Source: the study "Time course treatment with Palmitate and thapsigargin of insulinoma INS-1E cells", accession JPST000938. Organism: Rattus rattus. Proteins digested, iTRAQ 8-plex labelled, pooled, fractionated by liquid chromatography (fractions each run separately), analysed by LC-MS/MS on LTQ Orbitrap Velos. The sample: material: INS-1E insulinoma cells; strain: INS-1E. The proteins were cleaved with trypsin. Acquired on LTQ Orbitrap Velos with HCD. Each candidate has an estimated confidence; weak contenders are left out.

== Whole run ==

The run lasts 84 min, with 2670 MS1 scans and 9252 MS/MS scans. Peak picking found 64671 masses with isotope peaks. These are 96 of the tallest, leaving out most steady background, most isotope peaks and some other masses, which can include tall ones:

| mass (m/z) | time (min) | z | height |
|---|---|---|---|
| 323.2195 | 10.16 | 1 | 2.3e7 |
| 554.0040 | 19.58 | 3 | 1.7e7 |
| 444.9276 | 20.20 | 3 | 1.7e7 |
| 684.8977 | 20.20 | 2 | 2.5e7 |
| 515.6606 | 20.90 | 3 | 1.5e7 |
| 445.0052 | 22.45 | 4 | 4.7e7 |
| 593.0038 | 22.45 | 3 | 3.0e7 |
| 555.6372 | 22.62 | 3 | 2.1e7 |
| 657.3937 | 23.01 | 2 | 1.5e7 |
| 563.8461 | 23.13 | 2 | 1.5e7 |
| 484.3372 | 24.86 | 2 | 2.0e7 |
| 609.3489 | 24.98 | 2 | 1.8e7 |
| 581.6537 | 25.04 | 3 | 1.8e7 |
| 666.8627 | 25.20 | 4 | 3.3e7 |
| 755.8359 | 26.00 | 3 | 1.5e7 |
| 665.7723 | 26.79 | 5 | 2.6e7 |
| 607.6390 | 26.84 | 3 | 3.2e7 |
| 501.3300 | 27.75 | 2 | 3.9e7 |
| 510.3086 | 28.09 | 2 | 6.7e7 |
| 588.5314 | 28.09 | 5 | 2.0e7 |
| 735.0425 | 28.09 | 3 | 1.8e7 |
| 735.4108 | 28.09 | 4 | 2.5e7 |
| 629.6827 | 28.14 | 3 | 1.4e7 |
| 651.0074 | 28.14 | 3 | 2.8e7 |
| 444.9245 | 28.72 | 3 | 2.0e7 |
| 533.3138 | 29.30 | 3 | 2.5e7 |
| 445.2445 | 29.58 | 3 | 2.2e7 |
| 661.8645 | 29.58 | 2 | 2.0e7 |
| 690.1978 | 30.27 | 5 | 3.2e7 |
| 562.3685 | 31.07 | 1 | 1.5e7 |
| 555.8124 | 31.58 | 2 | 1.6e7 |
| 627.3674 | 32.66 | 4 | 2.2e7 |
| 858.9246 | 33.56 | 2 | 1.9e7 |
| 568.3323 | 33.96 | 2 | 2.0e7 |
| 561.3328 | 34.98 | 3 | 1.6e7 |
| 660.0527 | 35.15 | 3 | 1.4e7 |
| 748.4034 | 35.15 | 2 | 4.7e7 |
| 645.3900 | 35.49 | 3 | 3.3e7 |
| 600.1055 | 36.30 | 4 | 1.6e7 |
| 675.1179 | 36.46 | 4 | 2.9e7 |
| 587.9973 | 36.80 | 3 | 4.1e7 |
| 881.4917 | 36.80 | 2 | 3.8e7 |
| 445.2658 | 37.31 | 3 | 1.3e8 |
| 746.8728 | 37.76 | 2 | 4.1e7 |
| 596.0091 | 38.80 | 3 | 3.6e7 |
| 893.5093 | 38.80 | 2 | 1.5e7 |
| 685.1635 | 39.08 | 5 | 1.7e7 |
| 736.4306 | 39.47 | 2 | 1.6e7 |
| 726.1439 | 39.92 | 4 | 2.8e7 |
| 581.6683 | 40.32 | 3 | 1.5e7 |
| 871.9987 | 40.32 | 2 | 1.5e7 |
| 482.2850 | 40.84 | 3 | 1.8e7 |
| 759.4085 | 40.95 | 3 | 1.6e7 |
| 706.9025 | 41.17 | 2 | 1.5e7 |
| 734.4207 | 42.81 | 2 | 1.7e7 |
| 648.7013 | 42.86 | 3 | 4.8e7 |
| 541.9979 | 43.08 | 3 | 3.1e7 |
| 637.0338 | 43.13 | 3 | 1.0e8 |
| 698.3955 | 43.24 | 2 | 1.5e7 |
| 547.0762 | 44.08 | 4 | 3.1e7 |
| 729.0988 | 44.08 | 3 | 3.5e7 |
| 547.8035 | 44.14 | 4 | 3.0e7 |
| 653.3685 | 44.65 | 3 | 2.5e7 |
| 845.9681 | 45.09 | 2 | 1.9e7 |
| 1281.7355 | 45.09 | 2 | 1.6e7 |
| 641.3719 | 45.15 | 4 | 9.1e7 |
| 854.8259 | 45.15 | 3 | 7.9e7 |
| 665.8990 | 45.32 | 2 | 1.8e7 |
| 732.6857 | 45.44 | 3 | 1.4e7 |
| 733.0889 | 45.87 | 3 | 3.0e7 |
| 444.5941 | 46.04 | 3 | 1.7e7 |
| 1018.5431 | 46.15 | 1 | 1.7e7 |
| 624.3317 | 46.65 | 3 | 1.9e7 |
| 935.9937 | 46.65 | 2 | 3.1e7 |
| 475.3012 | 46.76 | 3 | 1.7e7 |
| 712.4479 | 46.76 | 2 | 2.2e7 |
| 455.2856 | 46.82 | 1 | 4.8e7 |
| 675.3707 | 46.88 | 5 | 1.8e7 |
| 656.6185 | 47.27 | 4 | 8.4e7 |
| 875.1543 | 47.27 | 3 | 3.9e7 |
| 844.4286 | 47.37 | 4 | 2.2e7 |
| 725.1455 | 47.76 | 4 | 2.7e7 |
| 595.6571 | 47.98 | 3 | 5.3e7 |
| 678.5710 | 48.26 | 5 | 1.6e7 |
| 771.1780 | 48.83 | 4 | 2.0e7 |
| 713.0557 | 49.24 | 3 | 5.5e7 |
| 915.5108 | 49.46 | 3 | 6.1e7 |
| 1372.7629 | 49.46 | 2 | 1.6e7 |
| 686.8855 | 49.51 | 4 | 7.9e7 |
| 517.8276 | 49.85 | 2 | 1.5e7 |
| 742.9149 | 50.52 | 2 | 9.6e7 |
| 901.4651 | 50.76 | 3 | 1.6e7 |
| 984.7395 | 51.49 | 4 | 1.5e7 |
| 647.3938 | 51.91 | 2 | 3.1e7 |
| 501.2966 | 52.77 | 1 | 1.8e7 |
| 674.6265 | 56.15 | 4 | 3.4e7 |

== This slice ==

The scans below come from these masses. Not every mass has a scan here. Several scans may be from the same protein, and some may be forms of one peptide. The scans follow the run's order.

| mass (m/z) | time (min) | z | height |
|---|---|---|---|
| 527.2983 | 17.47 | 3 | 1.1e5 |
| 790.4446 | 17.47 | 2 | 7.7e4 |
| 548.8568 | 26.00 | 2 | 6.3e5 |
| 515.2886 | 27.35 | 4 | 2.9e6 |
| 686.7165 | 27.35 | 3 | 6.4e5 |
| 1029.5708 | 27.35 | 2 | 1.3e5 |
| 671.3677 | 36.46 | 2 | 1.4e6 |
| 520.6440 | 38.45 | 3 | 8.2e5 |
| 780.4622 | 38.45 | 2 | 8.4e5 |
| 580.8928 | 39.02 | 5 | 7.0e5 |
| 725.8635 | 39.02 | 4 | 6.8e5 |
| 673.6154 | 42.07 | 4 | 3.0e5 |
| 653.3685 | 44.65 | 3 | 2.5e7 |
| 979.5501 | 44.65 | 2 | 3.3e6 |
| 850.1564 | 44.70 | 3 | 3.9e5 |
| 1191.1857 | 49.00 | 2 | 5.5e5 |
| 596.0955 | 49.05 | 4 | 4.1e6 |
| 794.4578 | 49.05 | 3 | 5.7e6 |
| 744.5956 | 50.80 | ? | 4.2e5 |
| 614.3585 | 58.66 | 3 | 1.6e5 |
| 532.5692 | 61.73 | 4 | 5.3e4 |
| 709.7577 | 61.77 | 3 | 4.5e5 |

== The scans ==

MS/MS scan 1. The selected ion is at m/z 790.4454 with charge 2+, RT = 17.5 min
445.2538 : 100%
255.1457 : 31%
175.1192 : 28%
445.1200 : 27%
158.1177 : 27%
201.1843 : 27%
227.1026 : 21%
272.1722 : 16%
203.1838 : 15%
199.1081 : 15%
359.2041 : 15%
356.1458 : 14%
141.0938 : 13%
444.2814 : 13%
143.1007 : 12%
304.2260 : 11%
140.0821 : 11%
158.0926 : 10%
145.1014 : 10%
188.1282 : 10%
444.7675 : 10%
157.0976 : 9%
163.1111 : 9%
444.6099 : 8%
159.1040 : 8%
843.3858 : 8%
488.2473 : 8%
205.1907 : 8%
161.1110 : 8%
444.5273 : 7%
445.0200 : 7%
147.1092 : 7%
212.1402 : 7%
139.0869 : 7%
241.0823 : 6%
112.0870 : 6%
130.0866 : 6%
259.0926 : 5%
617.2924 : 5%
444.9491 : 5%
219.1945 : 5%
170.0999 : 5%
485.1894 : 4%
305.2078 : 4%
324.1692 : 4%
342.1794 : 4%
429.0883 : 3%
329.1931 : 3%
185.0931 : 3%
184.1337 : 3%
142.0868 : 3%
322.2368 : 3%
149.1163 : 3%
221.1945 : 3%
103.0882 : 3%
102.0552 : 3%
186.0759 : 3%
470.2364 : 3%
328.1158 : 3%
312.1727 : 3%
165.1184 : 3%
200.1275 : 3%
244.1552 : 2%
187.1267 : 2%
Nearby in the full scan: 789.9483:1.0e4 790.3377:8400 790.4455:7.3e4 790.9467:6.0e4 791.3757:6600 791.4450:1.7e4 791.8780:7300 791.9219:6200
Candidates, best first:
* (itraq8)-K(itraq8)PEEESPR [99%]
Source protein: Nuclear autoantigenic sperm protein (Nasp, Q66HD3, Rattus norvegicus)
Annotated peaks: y1+ (175.12); y2+ (272.17); y3+ (359.20); y4+ (488.25); y5+ (617.29); y7+ (843.39); y1-NH3+ (158.09); y2-NH3+ (255.15); y3-NH3+ (342.18); y4-H2O+ (470.24); Imm-E (102.06); Imm-R-NH3 (112.09); whole tag (305.21)

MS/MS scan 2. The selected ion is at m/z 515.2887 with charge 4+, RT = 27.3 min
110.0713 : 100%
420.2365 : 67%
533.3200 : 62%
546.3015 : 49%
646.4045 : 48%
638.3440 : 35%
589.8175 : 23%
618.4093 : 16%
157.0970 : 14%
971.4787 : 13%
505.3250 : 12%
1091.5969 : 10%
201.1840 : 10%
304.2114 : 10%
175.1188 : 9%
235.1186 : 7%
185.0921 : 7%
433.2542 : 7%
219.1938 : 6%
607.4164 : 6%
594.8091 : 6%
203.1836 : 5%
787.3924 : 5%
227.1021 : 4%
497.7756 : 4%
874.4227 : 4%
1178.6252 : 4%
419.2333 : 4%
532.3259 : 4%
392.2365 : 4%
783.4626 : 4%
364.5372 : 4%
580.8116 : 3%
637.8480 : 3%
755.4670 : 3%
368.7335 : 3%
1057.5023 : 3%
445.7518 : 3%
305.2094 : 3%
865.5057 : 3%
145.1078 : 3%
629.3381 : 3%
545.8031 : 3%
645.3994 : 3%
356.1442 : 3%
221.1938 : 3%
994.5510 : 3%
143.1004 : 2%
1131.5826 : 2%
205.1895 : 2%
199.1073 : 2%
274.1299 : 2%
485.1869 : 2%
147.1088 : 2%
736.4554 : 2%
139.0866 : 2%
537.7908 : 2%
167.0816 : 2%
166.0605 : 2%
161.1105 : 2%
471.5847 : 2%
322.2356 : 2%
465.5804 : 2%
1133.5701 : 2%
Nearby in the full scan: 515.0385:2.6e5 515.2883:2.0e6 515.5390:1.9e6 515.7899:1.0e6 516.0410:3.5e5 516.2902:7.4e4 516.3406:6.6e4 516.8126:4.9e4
Candidates, best first:
* (itraq8)-DLLHPSPEEEK(itraq8)R [99%]
Source protein: Small ribosomal subunit protein eS27 (Rps27, Q71TY3, Rattus norvegicus)
Annotated peaks: y1+ (175.12); y2+ (607.42); y2++ (304.21); y3+ (736.46); y3++ (368.73); y4+ (865.51); y4++ (433.25); y5+ (994.55); y5++ (497.78); y6+ (1091.60); y6++ (546.30); y6+++ (364.54); y7+ (1178.63); y7++ (589.82); y8++ (638.34); y9+++ (471.58); b1+ (420.24); b2+ (533.32); b3+ (646.40); b4+ (783.46); b4++ (392.24); y6-NH3++ (537.79); y7-H2O++ (580.81); y8-H2O++ (629.34); a2+ (505.33); a3+ (618.41); a4+ (755.47); internal PS-CO (157.10); internal PS-H2O (167.08); internal PS (185.09); internal PE-CO (199.11); internal PE (227.10); internal HP (235.12); internal PEE (356.14); internal PEEE (485.19); Imm-H (110.07); whole tag (305.21)

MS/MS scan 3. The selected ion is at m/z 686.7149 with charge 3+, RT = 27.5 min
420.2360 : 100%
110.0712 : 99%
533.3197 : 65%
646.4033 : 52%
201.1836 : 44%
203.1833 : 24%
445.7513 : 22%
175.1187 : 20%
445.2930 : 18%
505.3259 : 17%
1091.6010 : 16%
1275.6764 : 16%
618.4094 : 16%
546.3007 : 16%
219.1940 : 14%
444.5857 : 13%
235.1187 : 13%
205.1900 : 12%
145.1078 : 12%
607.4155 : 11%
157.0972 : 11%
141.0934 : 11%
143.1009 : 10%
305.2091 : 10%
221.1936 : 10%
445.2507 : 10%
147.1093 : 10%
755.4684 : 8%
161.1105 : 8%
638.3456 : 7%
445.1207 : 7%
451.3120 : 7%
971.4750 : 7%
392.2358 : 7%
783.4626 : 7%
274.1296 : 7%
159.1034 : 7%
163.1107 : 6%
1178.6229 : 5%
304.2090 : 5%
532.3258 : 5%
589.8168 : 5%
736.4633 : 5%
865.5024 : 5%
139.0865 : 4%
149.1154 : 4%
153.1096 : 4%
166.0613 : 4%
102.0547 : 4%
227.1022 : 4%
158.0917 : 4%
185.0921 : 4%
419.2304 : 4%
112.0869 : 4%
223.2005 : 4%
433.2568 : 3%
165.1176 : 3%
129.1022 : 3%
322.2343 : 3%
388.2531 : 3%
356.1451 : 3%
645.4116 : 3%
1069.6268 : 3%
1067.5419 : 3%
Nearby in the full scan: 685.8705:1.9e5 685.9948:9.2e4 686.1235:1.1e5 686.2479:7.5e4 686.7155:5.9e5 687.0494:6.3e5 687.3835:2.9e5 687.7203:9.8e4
The same neutral mass as scan 2, at another charge and at about the same time. The peaks in common include that scan's y3+, y4+, y4++, y6+, y6++, y7+, y7++ and y8++.
Candidates, best first:
* (itraq8)-DLLHPSPEEEK(itraq8)R [99%]
Source protein: Small ribosomal subunit protein eS27 (Rps27, Q71TY3, Rattus norvegicus)
Annotated peaks: y1+ (175.12); y2+ (607.42); y2++ (304.21); y3+ (736.46); y4+ (865.50); y4++ (433.26); y6+ (1091.60); y6++ (546.30); y7+ (1178.62); y7++ (589.82); y8+ (1275.68); y8++ (638.35); b1+ (420.24); b2+ (533.32); b3+ (646.40); b4+ (783.46); b4++ (392.24); y1-NH3+ (158.09); a2+ (505.33); a3+ (618.41); a4+ (755.47); internal PS-CO (157.10); internal PS (185.09); internal PE (227.10); internal HP (235.12); internal PEE (356.15); Imm-E (102.05); Imm-H (110.07); Imm-R-NH3 (112.09); whole tag (305.21)

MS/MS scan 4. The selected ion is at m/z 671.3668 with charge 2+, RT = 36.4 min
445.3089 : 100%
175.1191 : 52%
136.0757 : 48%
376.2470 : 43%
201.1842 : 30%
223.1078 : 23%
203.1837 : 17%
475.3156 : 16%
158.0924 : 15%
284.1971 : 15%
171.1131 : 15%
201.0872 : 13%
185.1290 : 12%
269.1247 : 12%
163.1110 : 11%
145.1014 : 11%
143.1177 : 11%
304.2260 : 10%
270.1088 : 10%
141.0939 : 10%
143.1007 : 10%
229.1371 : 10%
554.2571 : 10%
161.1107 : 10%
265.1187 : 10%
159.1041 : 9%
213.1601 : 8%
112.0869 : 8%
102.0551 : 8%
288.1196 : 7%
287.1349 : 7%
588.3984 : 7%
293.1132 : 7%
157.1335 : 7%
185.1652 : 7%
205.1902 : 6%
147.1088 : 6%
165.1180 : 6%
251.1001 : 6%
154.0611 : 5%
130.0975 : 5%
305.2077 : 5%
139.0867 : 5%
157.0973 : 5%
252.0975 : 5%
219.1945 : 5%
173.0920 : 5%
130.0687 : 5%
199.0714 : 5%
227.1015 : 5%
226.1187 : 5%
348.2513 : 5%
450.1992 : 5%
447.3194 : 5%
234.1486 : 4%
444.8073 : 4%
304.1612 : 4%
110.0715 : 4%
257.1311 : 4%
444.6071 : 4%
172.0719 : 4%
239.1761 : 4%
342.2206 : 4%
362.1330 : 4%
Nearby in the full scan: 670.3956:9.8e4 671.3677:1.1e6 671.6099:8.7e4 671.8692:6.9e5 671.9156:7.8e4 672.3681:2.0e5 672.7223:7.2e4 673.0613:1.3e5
Candidates, best first:
* (itraq8)-AVLAESYER [99%]
Source protein: Cytoplasmic aconitate hydratase (Aco1, Q63270, Rattus norvegicus)
Annotated peaks: y1+ (175.12); y2+ (304.16); y4+ (554.26); b1+ (376.25); b2+ (475.32); b3+ (588.40); y1-NH3+ (158.09); y2-NH3+ (287.13); y3-NH3+ (450.20); y4-NH3++ (269.12); a1+ (348.25); a2+ (447.32); internal AES-H2O (270.11); internal VLA (284.20); internal AES (288.12); Imm-E (102.06); Imm-R-NH3 (112.09); Imm-Y (136.08); whole tag (305.21)

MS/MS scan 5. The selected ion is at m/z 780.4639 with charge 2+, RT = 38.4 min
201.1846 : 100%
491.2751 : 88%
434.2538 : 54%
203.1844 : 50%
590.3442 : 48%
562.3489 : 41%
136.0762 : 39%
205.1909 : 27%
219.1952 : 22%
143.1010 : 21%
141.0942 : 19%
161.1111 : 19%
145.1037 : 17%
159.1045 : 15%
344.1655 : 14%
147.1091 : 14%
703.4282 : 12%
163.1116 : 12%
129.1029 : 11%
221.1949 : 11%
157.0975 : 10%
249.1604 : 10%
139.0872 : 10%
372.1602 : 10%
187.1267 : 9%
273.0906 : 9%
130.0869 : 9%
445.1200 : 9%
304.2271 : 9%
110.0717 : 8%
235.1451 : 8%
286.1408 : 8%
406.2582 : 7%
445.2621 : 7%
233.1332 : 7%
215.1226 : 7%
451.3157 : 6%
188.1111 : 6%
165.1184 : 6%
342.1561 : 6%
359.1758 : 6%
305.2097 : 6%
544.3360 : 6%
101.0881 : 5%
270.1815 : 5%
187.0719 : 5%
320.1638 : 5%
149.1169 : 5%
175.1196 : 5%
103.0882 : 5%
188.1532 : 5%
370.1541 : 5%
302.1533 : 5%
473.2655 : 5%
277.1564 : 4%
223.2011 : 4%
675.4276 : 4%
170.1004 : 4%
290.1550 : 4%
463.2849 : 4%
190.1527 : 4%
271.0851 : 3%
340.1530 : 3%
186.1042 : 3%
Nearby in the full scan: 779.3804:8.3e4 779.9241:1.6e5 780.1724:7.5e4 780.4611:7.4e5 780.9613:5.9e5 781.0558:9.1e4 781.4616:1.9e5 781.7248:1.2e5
Candidates, best first:
* (itraq8)-EGVLYVGSK(itraq8) [99%]
Source protein: Beta-synuclein (Sncb, Q63754, Rattus norvegicus) (or a close relative)
Annotated peaks: y1+ (451.32); b1+ (434.25); b2+ (491.28); b3+ (590.34); b4+ (703.43); b2-H2O+ (473.27); a1+ (406.26); a2+ (463.28); a3+ (562.35); a4+ (675.43); internal GVL (270.18); internal YVG (320.16); Imm-Y (136.08); whole tag (305.21)

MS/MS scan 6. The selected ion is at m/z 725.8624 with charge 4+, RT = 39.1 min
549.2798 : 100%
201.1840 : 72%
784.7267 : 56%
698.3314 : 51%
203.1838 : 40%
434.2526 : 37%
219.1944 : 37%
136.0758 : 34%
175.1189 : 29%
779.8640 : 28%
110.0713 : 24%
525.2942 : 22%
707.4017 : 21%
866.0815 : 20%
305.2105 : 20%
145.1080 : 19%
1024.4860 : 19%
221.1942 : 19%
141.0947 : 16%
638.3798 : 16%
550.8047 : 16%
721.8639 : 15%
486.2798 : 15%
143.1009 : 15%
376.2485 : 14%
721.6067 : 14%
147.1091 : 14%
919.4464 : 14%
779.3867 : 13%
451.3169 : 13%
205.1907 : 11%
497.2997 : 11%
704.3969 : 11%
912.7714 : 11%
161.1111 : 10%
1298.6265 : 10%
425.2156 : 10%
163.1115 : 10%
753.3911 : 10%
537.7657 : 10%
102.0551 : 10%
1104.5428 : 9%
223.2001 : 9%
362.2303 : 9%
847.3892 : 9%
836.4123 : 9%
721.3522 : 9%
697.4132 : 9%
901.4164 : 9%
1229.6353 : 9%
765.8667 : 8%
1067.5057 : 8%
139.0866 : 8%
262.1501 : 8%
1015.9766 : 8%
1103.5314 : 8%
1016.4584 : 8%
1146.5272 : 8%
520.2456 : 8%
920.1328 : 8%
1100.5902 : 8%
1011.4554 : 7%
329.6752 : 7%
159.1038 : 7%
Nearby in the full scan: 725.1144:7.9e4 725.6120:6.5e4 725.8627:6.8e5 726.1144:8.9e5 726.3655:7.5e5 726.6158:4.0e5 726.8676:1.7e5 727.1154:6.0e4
Candidates, best first:
* (itraq8)-EDHGRGYFEYIEENK(itraq8)YSR [99%]
Source protein: Heterogeneous nuclear ribonucleoprotein U (Hnrnpu, Q6IMY8, Rattus norvegicus)
Annotated peaks: y1+ (175.12); y2+ (262.15); y3+ (425.22); y5++ (486.28); y6+ (1100.59); y6++ (550.80); y7+ (1229.64); y9++ (753.39); y16+++ (784.73); b1+ (434.25); b2+ (549.28); b9++ (698.33); b10++ (779.86); b10+++ (520.25); b11++ (836.41); precursor-H2O++++ (721.35); precursor-NH3++++ (721.61); Imm-E (102.06); Imm-H (110.07); Imm-Y (136.08); whole tag (305.21); precursor-NH3++++ iso1 (721.86)

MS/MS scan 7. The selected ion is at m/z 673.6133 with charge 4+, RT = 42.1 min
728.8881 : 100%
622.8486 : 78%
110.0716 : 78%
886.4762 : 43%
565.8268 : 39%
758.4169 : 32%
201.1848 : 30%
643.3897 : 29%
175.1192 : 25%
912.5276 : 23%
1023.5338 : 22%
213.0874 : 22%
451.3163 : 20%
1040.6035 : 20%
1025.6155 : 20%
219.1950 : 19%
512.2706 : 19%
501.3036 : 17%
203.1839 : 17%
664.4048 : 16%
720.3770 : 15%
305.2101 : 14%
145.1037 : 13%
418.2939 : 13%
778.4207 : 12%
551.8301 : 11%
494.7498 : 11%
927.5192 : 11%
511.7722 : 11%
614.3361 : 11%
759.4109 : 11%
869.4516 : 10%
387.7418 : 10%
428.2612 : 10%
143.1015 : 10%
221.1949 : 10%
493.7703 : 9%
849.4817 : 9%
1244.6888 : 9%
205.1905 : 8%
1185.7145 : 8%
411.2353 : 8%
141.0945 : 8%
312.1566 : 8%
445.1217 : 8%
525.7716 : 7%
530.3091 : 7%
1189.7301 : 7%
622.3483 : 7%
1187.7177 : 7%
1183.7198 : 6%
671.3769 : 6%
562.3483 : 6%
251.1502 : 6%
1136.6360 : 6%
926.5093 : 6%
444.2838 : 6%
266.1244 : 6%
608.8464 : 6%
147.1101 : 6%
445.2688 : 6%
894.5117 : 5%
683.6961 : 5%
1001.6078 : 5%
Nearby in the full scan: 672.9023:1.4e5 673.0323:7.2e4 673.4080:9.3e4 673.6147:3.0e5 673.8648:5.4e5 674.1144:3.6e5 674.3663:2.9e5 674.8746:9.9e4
Candidates, best first:
* (itraq8)-ARLELNENPDVLHQDIQQVR [99%]
Source protein: Clavesin-1 (Clvs1, A6JFQ6, Rattus norvegicus)
Annotated peaks: y1+ (175.12); y4+ (530.31); y5+ (643.39); y6+ (758.42); y7+ (886.48); y8+ (1023.53); y8++ (512.27); b4++ (387.74); b5++ (444.28); b6+ (1001.61); b6++ (501.30); b7++ (565.83); b8+ (1244.69); b8++ (622.85); b9++ (671.38); b10++ (728.89); b11++ (778.42); b15+++ (683.70); y7-NH3+ (869.45); b8-NH3++ (614.34); b10-NH3++ (720.38); internal PD (213.09); internal LH (251.15); internal HQ (266.12); internal PDV (312.16); Imm-H (110.07); whole tag (305.21); y6+ iso1 (759.41)

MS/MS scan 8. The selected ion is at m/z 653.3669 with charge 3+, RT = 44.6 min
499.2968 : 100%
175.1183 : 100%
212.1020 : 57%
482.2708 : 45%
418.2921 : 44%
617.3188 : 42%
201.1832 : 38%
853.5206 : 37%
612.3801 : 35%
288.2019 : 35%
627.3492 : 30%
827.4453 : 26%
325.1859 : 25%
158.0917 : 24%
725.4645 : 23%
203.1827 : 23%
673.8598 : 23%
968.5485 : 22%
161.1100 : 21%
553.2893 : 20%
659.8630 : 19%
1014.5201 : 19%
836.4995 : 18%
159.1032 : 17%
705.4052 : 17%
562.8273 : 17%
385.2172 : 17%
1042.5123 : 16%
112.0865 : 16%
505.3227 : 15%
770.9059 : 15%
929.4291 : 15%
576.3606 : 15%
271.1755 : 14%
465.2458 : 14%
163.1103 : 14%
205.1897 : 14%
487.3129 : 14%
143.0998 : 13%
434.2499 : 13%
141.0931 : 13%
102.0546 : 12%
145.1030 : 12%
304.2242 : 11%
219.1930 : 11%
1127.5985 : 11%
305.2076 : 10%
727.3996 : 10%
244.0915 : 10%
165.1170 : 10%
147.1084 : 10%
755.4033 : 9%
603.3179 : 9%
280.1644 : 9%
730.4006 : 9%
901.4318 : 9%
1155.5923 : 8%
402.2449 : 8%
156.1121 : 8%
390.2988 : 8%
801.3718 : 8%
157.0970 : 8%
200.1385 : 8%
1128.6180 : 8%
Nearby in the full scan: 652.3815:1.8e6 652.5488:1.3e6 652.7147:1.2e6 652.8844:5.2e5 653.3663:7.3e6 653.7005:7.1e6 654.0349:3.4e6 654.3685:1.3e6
Candidates, best first:
* (itraq8)-LSAEERDQLLPNLR [99%]
Source protein: Pterin-4-alpha-carbinolamine dehydratase (Pcbd1, P61459, Rattus norvegicus)
Annotated peaks: y1+ (175.12); y2+ (288.20); y3+ (402.24); y4+ (499.30); y5+ (612.38); y6+ (725.46); y7+ (853.52); y8+ (968.55); y9++ (562.83); y10++ (627.35); y13++ (770.91); b1+ (418.29); b2+ (505.32); b3+ (576.36); b4+ (705.41); b7++ (553.29); b8++ (617.32); b9++ (673.86); b10++ (730.40); y1-NH3+ (158.09); y2-NH3+ (271.18); y3-NH3+ (385.22); y4-NH3+ (482.27); y7-NH3+ (836.50); b2-H2O+ (487.31); b12-NH3++ (827.45); a1+ (390.30); internal PN (212.10); internal DQ (244.09); internal LPN (325.19); Imm-E (102.05); Imm-R-NH3 (112.09); whole tag (305.21)

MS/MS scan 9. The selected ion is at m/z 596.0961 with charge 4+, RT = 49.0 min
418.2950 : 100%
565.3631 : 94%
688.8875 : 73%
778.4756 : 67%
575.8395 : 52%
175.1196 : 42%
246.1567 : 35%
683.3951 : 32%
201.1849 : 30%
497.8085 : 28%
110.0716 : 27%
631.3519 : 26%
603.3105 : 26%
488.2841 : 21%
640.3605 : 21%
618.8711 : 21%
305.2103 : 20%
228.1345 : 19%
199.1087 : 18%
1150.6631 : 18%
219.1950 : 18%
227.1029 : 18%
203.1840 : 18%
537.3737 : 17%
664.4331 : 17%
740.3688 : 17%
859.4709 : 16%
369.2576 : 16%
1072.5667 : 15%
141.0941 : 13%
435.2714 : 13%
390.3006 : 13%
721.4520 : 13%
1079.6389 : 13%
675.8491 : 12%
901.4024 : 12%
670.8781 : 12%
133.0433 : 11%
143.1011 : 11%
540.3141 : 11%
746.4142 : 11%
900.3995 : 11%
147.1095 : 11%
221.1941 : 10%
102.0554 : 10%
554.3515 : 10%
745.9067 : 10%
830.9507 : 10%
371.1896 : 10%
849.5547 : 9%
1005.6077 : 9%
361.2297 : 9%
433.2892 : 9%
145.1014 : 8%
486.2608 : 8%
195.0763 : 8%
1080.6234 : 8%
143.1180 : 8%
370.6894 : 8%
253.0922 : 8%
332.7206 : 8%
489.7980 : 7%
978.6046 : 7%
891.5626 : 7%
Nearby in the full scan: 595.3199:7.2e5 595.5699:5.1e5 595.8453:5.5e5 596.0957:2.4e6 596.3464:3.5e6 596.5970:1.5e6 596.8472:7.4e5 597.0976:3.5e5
Candidates, best first:
* (itraq8)-IFVGGLNPEATEEK(itraq8)IR [99%]
Source protein: Heterogeneous nuclear ribonucleoprotein A/B (Hnrnpab, A6HE59, Rattus norvegicus)
Annotated peaks: y1+ (175.12); y4+ (849.55); y5+ (978.60); y5++ (489.80); y6+ (1079.64); y6++ (540.31); y7+ (1150.66); y7++ (575.84); y8++ (640.36); y9++ (688.89); y10++ (745.91); y12++ (830.95); y13++ (859.47); b1+ (418.30); b2+ (565.36); b3+ (664.43); b4+ (721.45); b5+ (778.48); b6+ (891.56); b7+ (1005.61); y8-H2O++ (631.35); a1+ (390.30); a2+ (537.37); internal PE-CO (199.11); internal PE (227.10); internal LN (228.13); Imm-E (102.06); whole tag (305.21); y10++ iso1 (746.41)
Apparently also in the isolation window: (itraq8)-K(itraq8)QELEEIC(cam)HDLEAR/4 at m/z 595.32, with y2+ (246.16); y4+ (488.28); y5+ (603.31); y6+ (740.37); y7+ (900.40)

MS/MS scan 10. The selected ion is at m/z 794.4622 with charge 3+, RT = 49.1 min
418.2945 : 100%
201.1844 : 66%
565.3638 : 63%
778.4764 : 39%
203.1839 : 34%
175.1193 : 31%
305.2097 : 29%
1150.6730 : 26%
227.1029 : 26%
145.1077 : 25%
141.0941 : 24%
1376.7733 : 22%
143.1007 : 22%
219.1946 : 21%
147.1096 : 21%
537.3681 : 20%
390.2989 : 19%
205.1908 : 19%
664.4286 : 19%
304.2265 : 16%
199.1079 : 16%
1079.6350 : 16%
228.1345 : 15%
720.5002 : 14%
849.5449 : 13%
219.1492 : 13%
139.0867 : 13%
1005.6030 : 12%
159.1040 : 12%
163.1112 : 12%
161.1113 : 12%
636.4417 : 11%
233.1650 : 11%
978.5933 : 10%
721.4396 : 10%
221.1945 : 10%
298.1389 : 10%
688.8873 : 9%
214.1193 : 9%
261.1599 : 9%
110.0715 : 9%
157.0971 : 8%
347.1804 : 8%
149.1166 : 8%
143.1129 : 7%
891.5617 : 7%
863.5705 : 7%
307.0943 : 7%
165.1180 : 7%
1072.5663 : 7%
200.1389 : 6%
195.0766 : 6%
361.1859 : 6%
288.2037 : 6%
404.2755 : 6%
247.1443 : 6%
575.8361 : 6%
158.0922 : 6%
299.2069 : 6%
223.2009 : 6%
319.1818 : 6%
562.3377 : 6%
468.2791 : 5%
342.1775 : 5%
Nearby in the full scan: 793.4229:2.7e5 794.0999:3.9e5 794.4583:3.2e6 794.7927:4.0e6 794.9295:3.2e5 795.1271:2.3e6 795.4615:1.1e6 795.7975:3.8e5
Same neutral mass as scan 9, in a different charge state and at about the same time. Recurring here: scan 9's b7+, y1+, y4+, y5+, y6+, y7+, y7++ and y9++.
Candidates, best first:
* (itraq8)-IFVGGLNPEATEEK(itraq8)IR [99%]
Source protein: Heterogeneous nuclear ribonucleoprotein A/B (Hnrnpab, A6HE59, Rattus norvegicus)
Annotated peaks: y1+ (175.12); y2+ (288.20); y3+ (720.50); y4+ (849.54); y5+ (978.59); y6+ (1079.64); y7+ (1150.67); y7++ (575.84); y9+ (1376.77); y9++ (688.89); b1+ (418.29); b2+ (565.36); b3+ (664.43); b5+ (778.48); b6+ (891.56); b7+ (1005.60); y1-NH3+ (158.09); a1+ (390.30); a2+ (537.37); a3+ (636.44); a6+ (863.57); internal VG (157.10); internal PE-CO (199.11); internal LN-CO (200.14); internal VGG (214.12); internal FV-CO (219.15); internal PE (227.10); internal LN (228.13); internal FV (247.14); internal PEA (298.14); internal GGLN (342.18); internal FVGG (361.19); whole tag (305.21)

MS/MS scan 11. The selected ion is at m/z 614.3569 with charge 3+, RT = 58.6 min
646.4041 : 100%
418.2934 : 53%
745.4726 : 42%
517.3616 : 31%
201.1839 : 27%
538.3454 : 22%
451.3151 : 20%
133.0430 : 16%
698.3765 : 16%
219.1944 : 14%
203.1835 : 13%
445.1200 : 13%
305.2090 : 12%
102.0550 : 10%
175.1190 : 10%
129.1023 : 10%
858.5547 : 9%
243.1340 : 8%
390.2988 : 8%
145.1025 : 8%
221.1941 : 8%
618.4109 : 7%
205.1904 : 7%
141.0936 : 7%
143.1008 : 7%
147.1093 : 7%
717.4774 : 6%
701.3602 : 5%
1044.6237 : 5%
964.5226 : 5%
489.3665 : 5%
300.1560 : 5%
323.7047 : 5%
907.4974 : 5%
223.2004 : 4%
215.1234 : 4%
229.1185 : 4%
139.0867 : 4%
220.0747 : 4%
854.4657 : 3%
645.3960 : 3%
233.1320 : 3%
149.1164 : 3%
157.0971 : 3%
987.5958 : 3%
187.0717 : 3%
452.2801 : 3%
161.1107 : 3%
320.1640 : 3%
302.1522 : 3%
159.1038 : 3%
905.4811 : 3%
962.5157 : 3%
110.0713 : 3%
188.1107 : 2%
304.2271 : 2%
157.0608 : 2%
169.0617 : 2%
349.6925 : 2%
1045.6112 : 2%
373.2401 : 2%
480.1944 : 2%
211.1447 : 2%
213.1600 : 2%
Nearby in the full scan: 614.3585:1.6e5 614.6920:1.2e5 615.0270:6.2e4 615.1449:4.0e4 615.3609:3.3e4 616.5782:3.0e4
Candidates, best first:
* (itraq8)-LVEVLEGVC(cam)SK(itraq8) [99%]
Source protein: Protein disulfide isomerase Creld1 (Creld1, Q4V7F2, Rattus norvegicus)
Annotated peaks: y1+ (451.32); y2+ (538.35); y3+ (698.38); y3++ (349.69); y5+ (854.47); b1+ (418.29); b2+ (517.36); b3+ (646.40); b4+ (745.47); b5+ (858.55); b6+ (987.60); b7+ (1044.62); a1+ (390.30); a2+ (489.37); a3+ (618.41); a4+ (717.48); internal GV-CO (129.10); internal GV (157.10); internal EG-H2O (169.06); internal EG (187.07); internal VL (213.16); internal VE (229.12); internal LE (243.13); internal LEG (300.16); Imm-E (102.06); Imm-C(cam) (133.04); whole tag (305.21); b7+ iso1 (1045.61)

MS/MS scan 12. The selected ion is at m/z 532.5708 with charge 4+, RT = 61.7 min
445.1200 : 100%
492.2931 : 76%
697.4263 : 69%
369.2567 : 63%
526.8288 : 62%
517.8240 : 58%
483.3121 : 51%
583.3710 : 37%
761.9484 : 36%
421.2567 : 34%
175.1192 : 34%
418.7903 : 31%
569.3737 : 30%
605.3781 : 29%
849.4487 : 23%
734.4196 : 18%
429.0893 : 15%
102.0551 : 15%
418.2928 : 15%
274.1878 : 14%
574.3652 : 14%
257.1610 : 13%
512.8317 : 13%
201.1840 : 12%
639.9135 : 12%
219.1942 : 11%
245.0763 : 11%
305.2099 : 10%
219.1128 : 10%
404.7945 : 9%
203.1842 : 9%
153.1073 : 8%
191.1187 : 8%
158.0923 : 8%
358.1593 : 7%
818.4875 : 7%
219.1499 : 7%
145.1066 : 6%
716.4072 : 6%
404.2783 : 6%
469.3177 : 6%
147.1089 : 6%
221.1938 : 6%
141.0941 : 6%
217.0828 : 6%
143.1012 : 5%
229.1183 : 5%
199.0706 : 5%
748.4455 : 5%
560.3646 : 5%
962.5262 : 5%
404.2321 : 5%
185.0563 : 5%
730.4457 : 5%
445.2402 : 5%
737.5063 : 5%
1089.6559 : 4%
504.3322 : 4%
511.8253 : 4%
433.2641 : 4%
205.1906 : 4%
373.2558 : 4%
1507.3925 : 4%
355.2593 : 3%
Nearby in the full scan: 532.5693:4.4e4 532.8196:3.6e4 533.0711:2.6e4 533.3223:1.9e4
Candidates, best first:
* (itraq8)-K(itraq8)VESLLDELAFVR [99%]
Source protein: Alpha-internexin (Ina, P23565, Rattus norvegicus)
Annotated peaks: y1+ (175.12); y2+ (274.19); y3+ (421.26); y4+ (492.29); y5+ (605.38); y6+ (734.42); y7+ (849.45); y8+ (962.53); b1+ (737.51); b1++ (369.26); b2++ (418.79); b3++ (483.31); b4++ (526.83); b5++ (583.37); b6++ (639.91); b7++ (697.43); b8++ (761.95); b9++ (818.49); y1-NH3+ (158.09); y2-NH3+ (257.16); y3-NH3+ (404.23); y6-H2O+ (716.41); b4-H2O++ (517.82); b5-H2O++ (574.37); internal AF-CO (191.12); internal ES-H2O (199.07); internal ES (217.08); internal AF (219.11); internal VE (229.12); internal DE (245.08); internal LDE (358.16); Imm-E (102.06); whole tag (305.21)

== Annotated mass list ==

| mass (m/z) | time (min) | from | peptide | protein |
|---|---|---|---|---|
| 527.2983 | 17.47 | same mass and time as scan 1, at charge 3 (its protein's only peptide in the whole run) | (itraq8)-K(itraq8)PEEESPR | Nasp (rests on one peptide) |
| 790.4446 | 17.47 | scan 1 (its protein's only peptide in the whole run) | (itraq8)-K(itraq8)PEEESPR | Nasp (rests on one peptide) |
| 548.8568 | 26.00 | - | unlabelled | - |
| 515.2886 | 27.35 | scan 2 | (itraq8)-DLLHPSPEEEK(itraq8)R | Rps27 |
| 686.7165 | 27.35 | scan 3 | (itraq8)-DLLHPSPEEEK(itraq8)R | Rps27 |
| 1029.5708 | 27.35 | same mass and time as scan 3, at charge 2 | (itraq8)-DLLHPSPEEEK(itraq8)R | Rps27 |
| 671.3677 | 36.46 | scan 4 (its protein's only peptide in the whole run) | (itraq8)-AVLAESYER | Aco1 (rests on one peptide) |
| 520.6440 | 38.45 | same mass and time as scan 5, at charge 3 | (itraq8)-EGVLYVGSK(itraq8) | Sncb (or a close relative) |
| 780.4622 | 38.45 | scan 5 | (itraq8)-EGVLYVGSK(itraq8) | Sncb (or a close relative) |
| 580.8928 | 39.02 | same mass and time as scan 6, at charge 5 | (itraq8)-EDHGRGYFEYIEENK(itraq8)YSR | Hnrnpu |
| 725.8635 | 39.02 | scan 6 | (itraq8)-EDHGRGYFEYIEENK(itraq8)YSR | Hnrnpu |
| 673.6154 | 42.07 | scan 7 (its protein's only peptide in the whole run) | (itraq8)-ARLELNENPDVLHQDIQQVR | Clvs1 (rests on one peptide) |
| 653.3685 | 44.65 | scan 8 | (itraq8)-LSAEERDQLLPNLR | Pcbd1 |
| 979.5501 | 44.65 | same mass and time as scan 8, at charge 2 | (itraq8)-LSAEERDQLLPNLR | Pcbd1 |
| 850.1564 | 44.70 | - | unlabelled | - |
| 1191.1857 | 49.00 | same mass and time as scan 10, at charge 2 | (itraq8)-IFVGGLNPEATEEK(itraq8)IR | Hnrnpab |
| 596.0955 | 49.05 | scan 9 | (itraq8)-IFVGGLNPEATEEK(itraq8)IR | Hnrnpab |
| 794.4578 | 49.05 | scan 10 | (itraq8)-IFVGGLNPEATEEK(itraq8)IR | Hnrnpab |
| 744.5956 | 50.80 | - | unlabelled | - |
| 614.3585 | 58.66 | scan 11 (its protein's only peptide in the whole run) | (itraq8)-LVEVLEGVC(cam)SK(itraq8) | Creld1 (rests on one peptide) |
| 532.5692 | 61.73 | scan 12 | (itraq8)-K(itraq8)VESLLDELAFVR | Ina |
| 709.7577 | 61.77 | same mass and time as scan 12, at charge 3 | (itraq8)-K(itraq8)VESLLDELAFVR | Ina |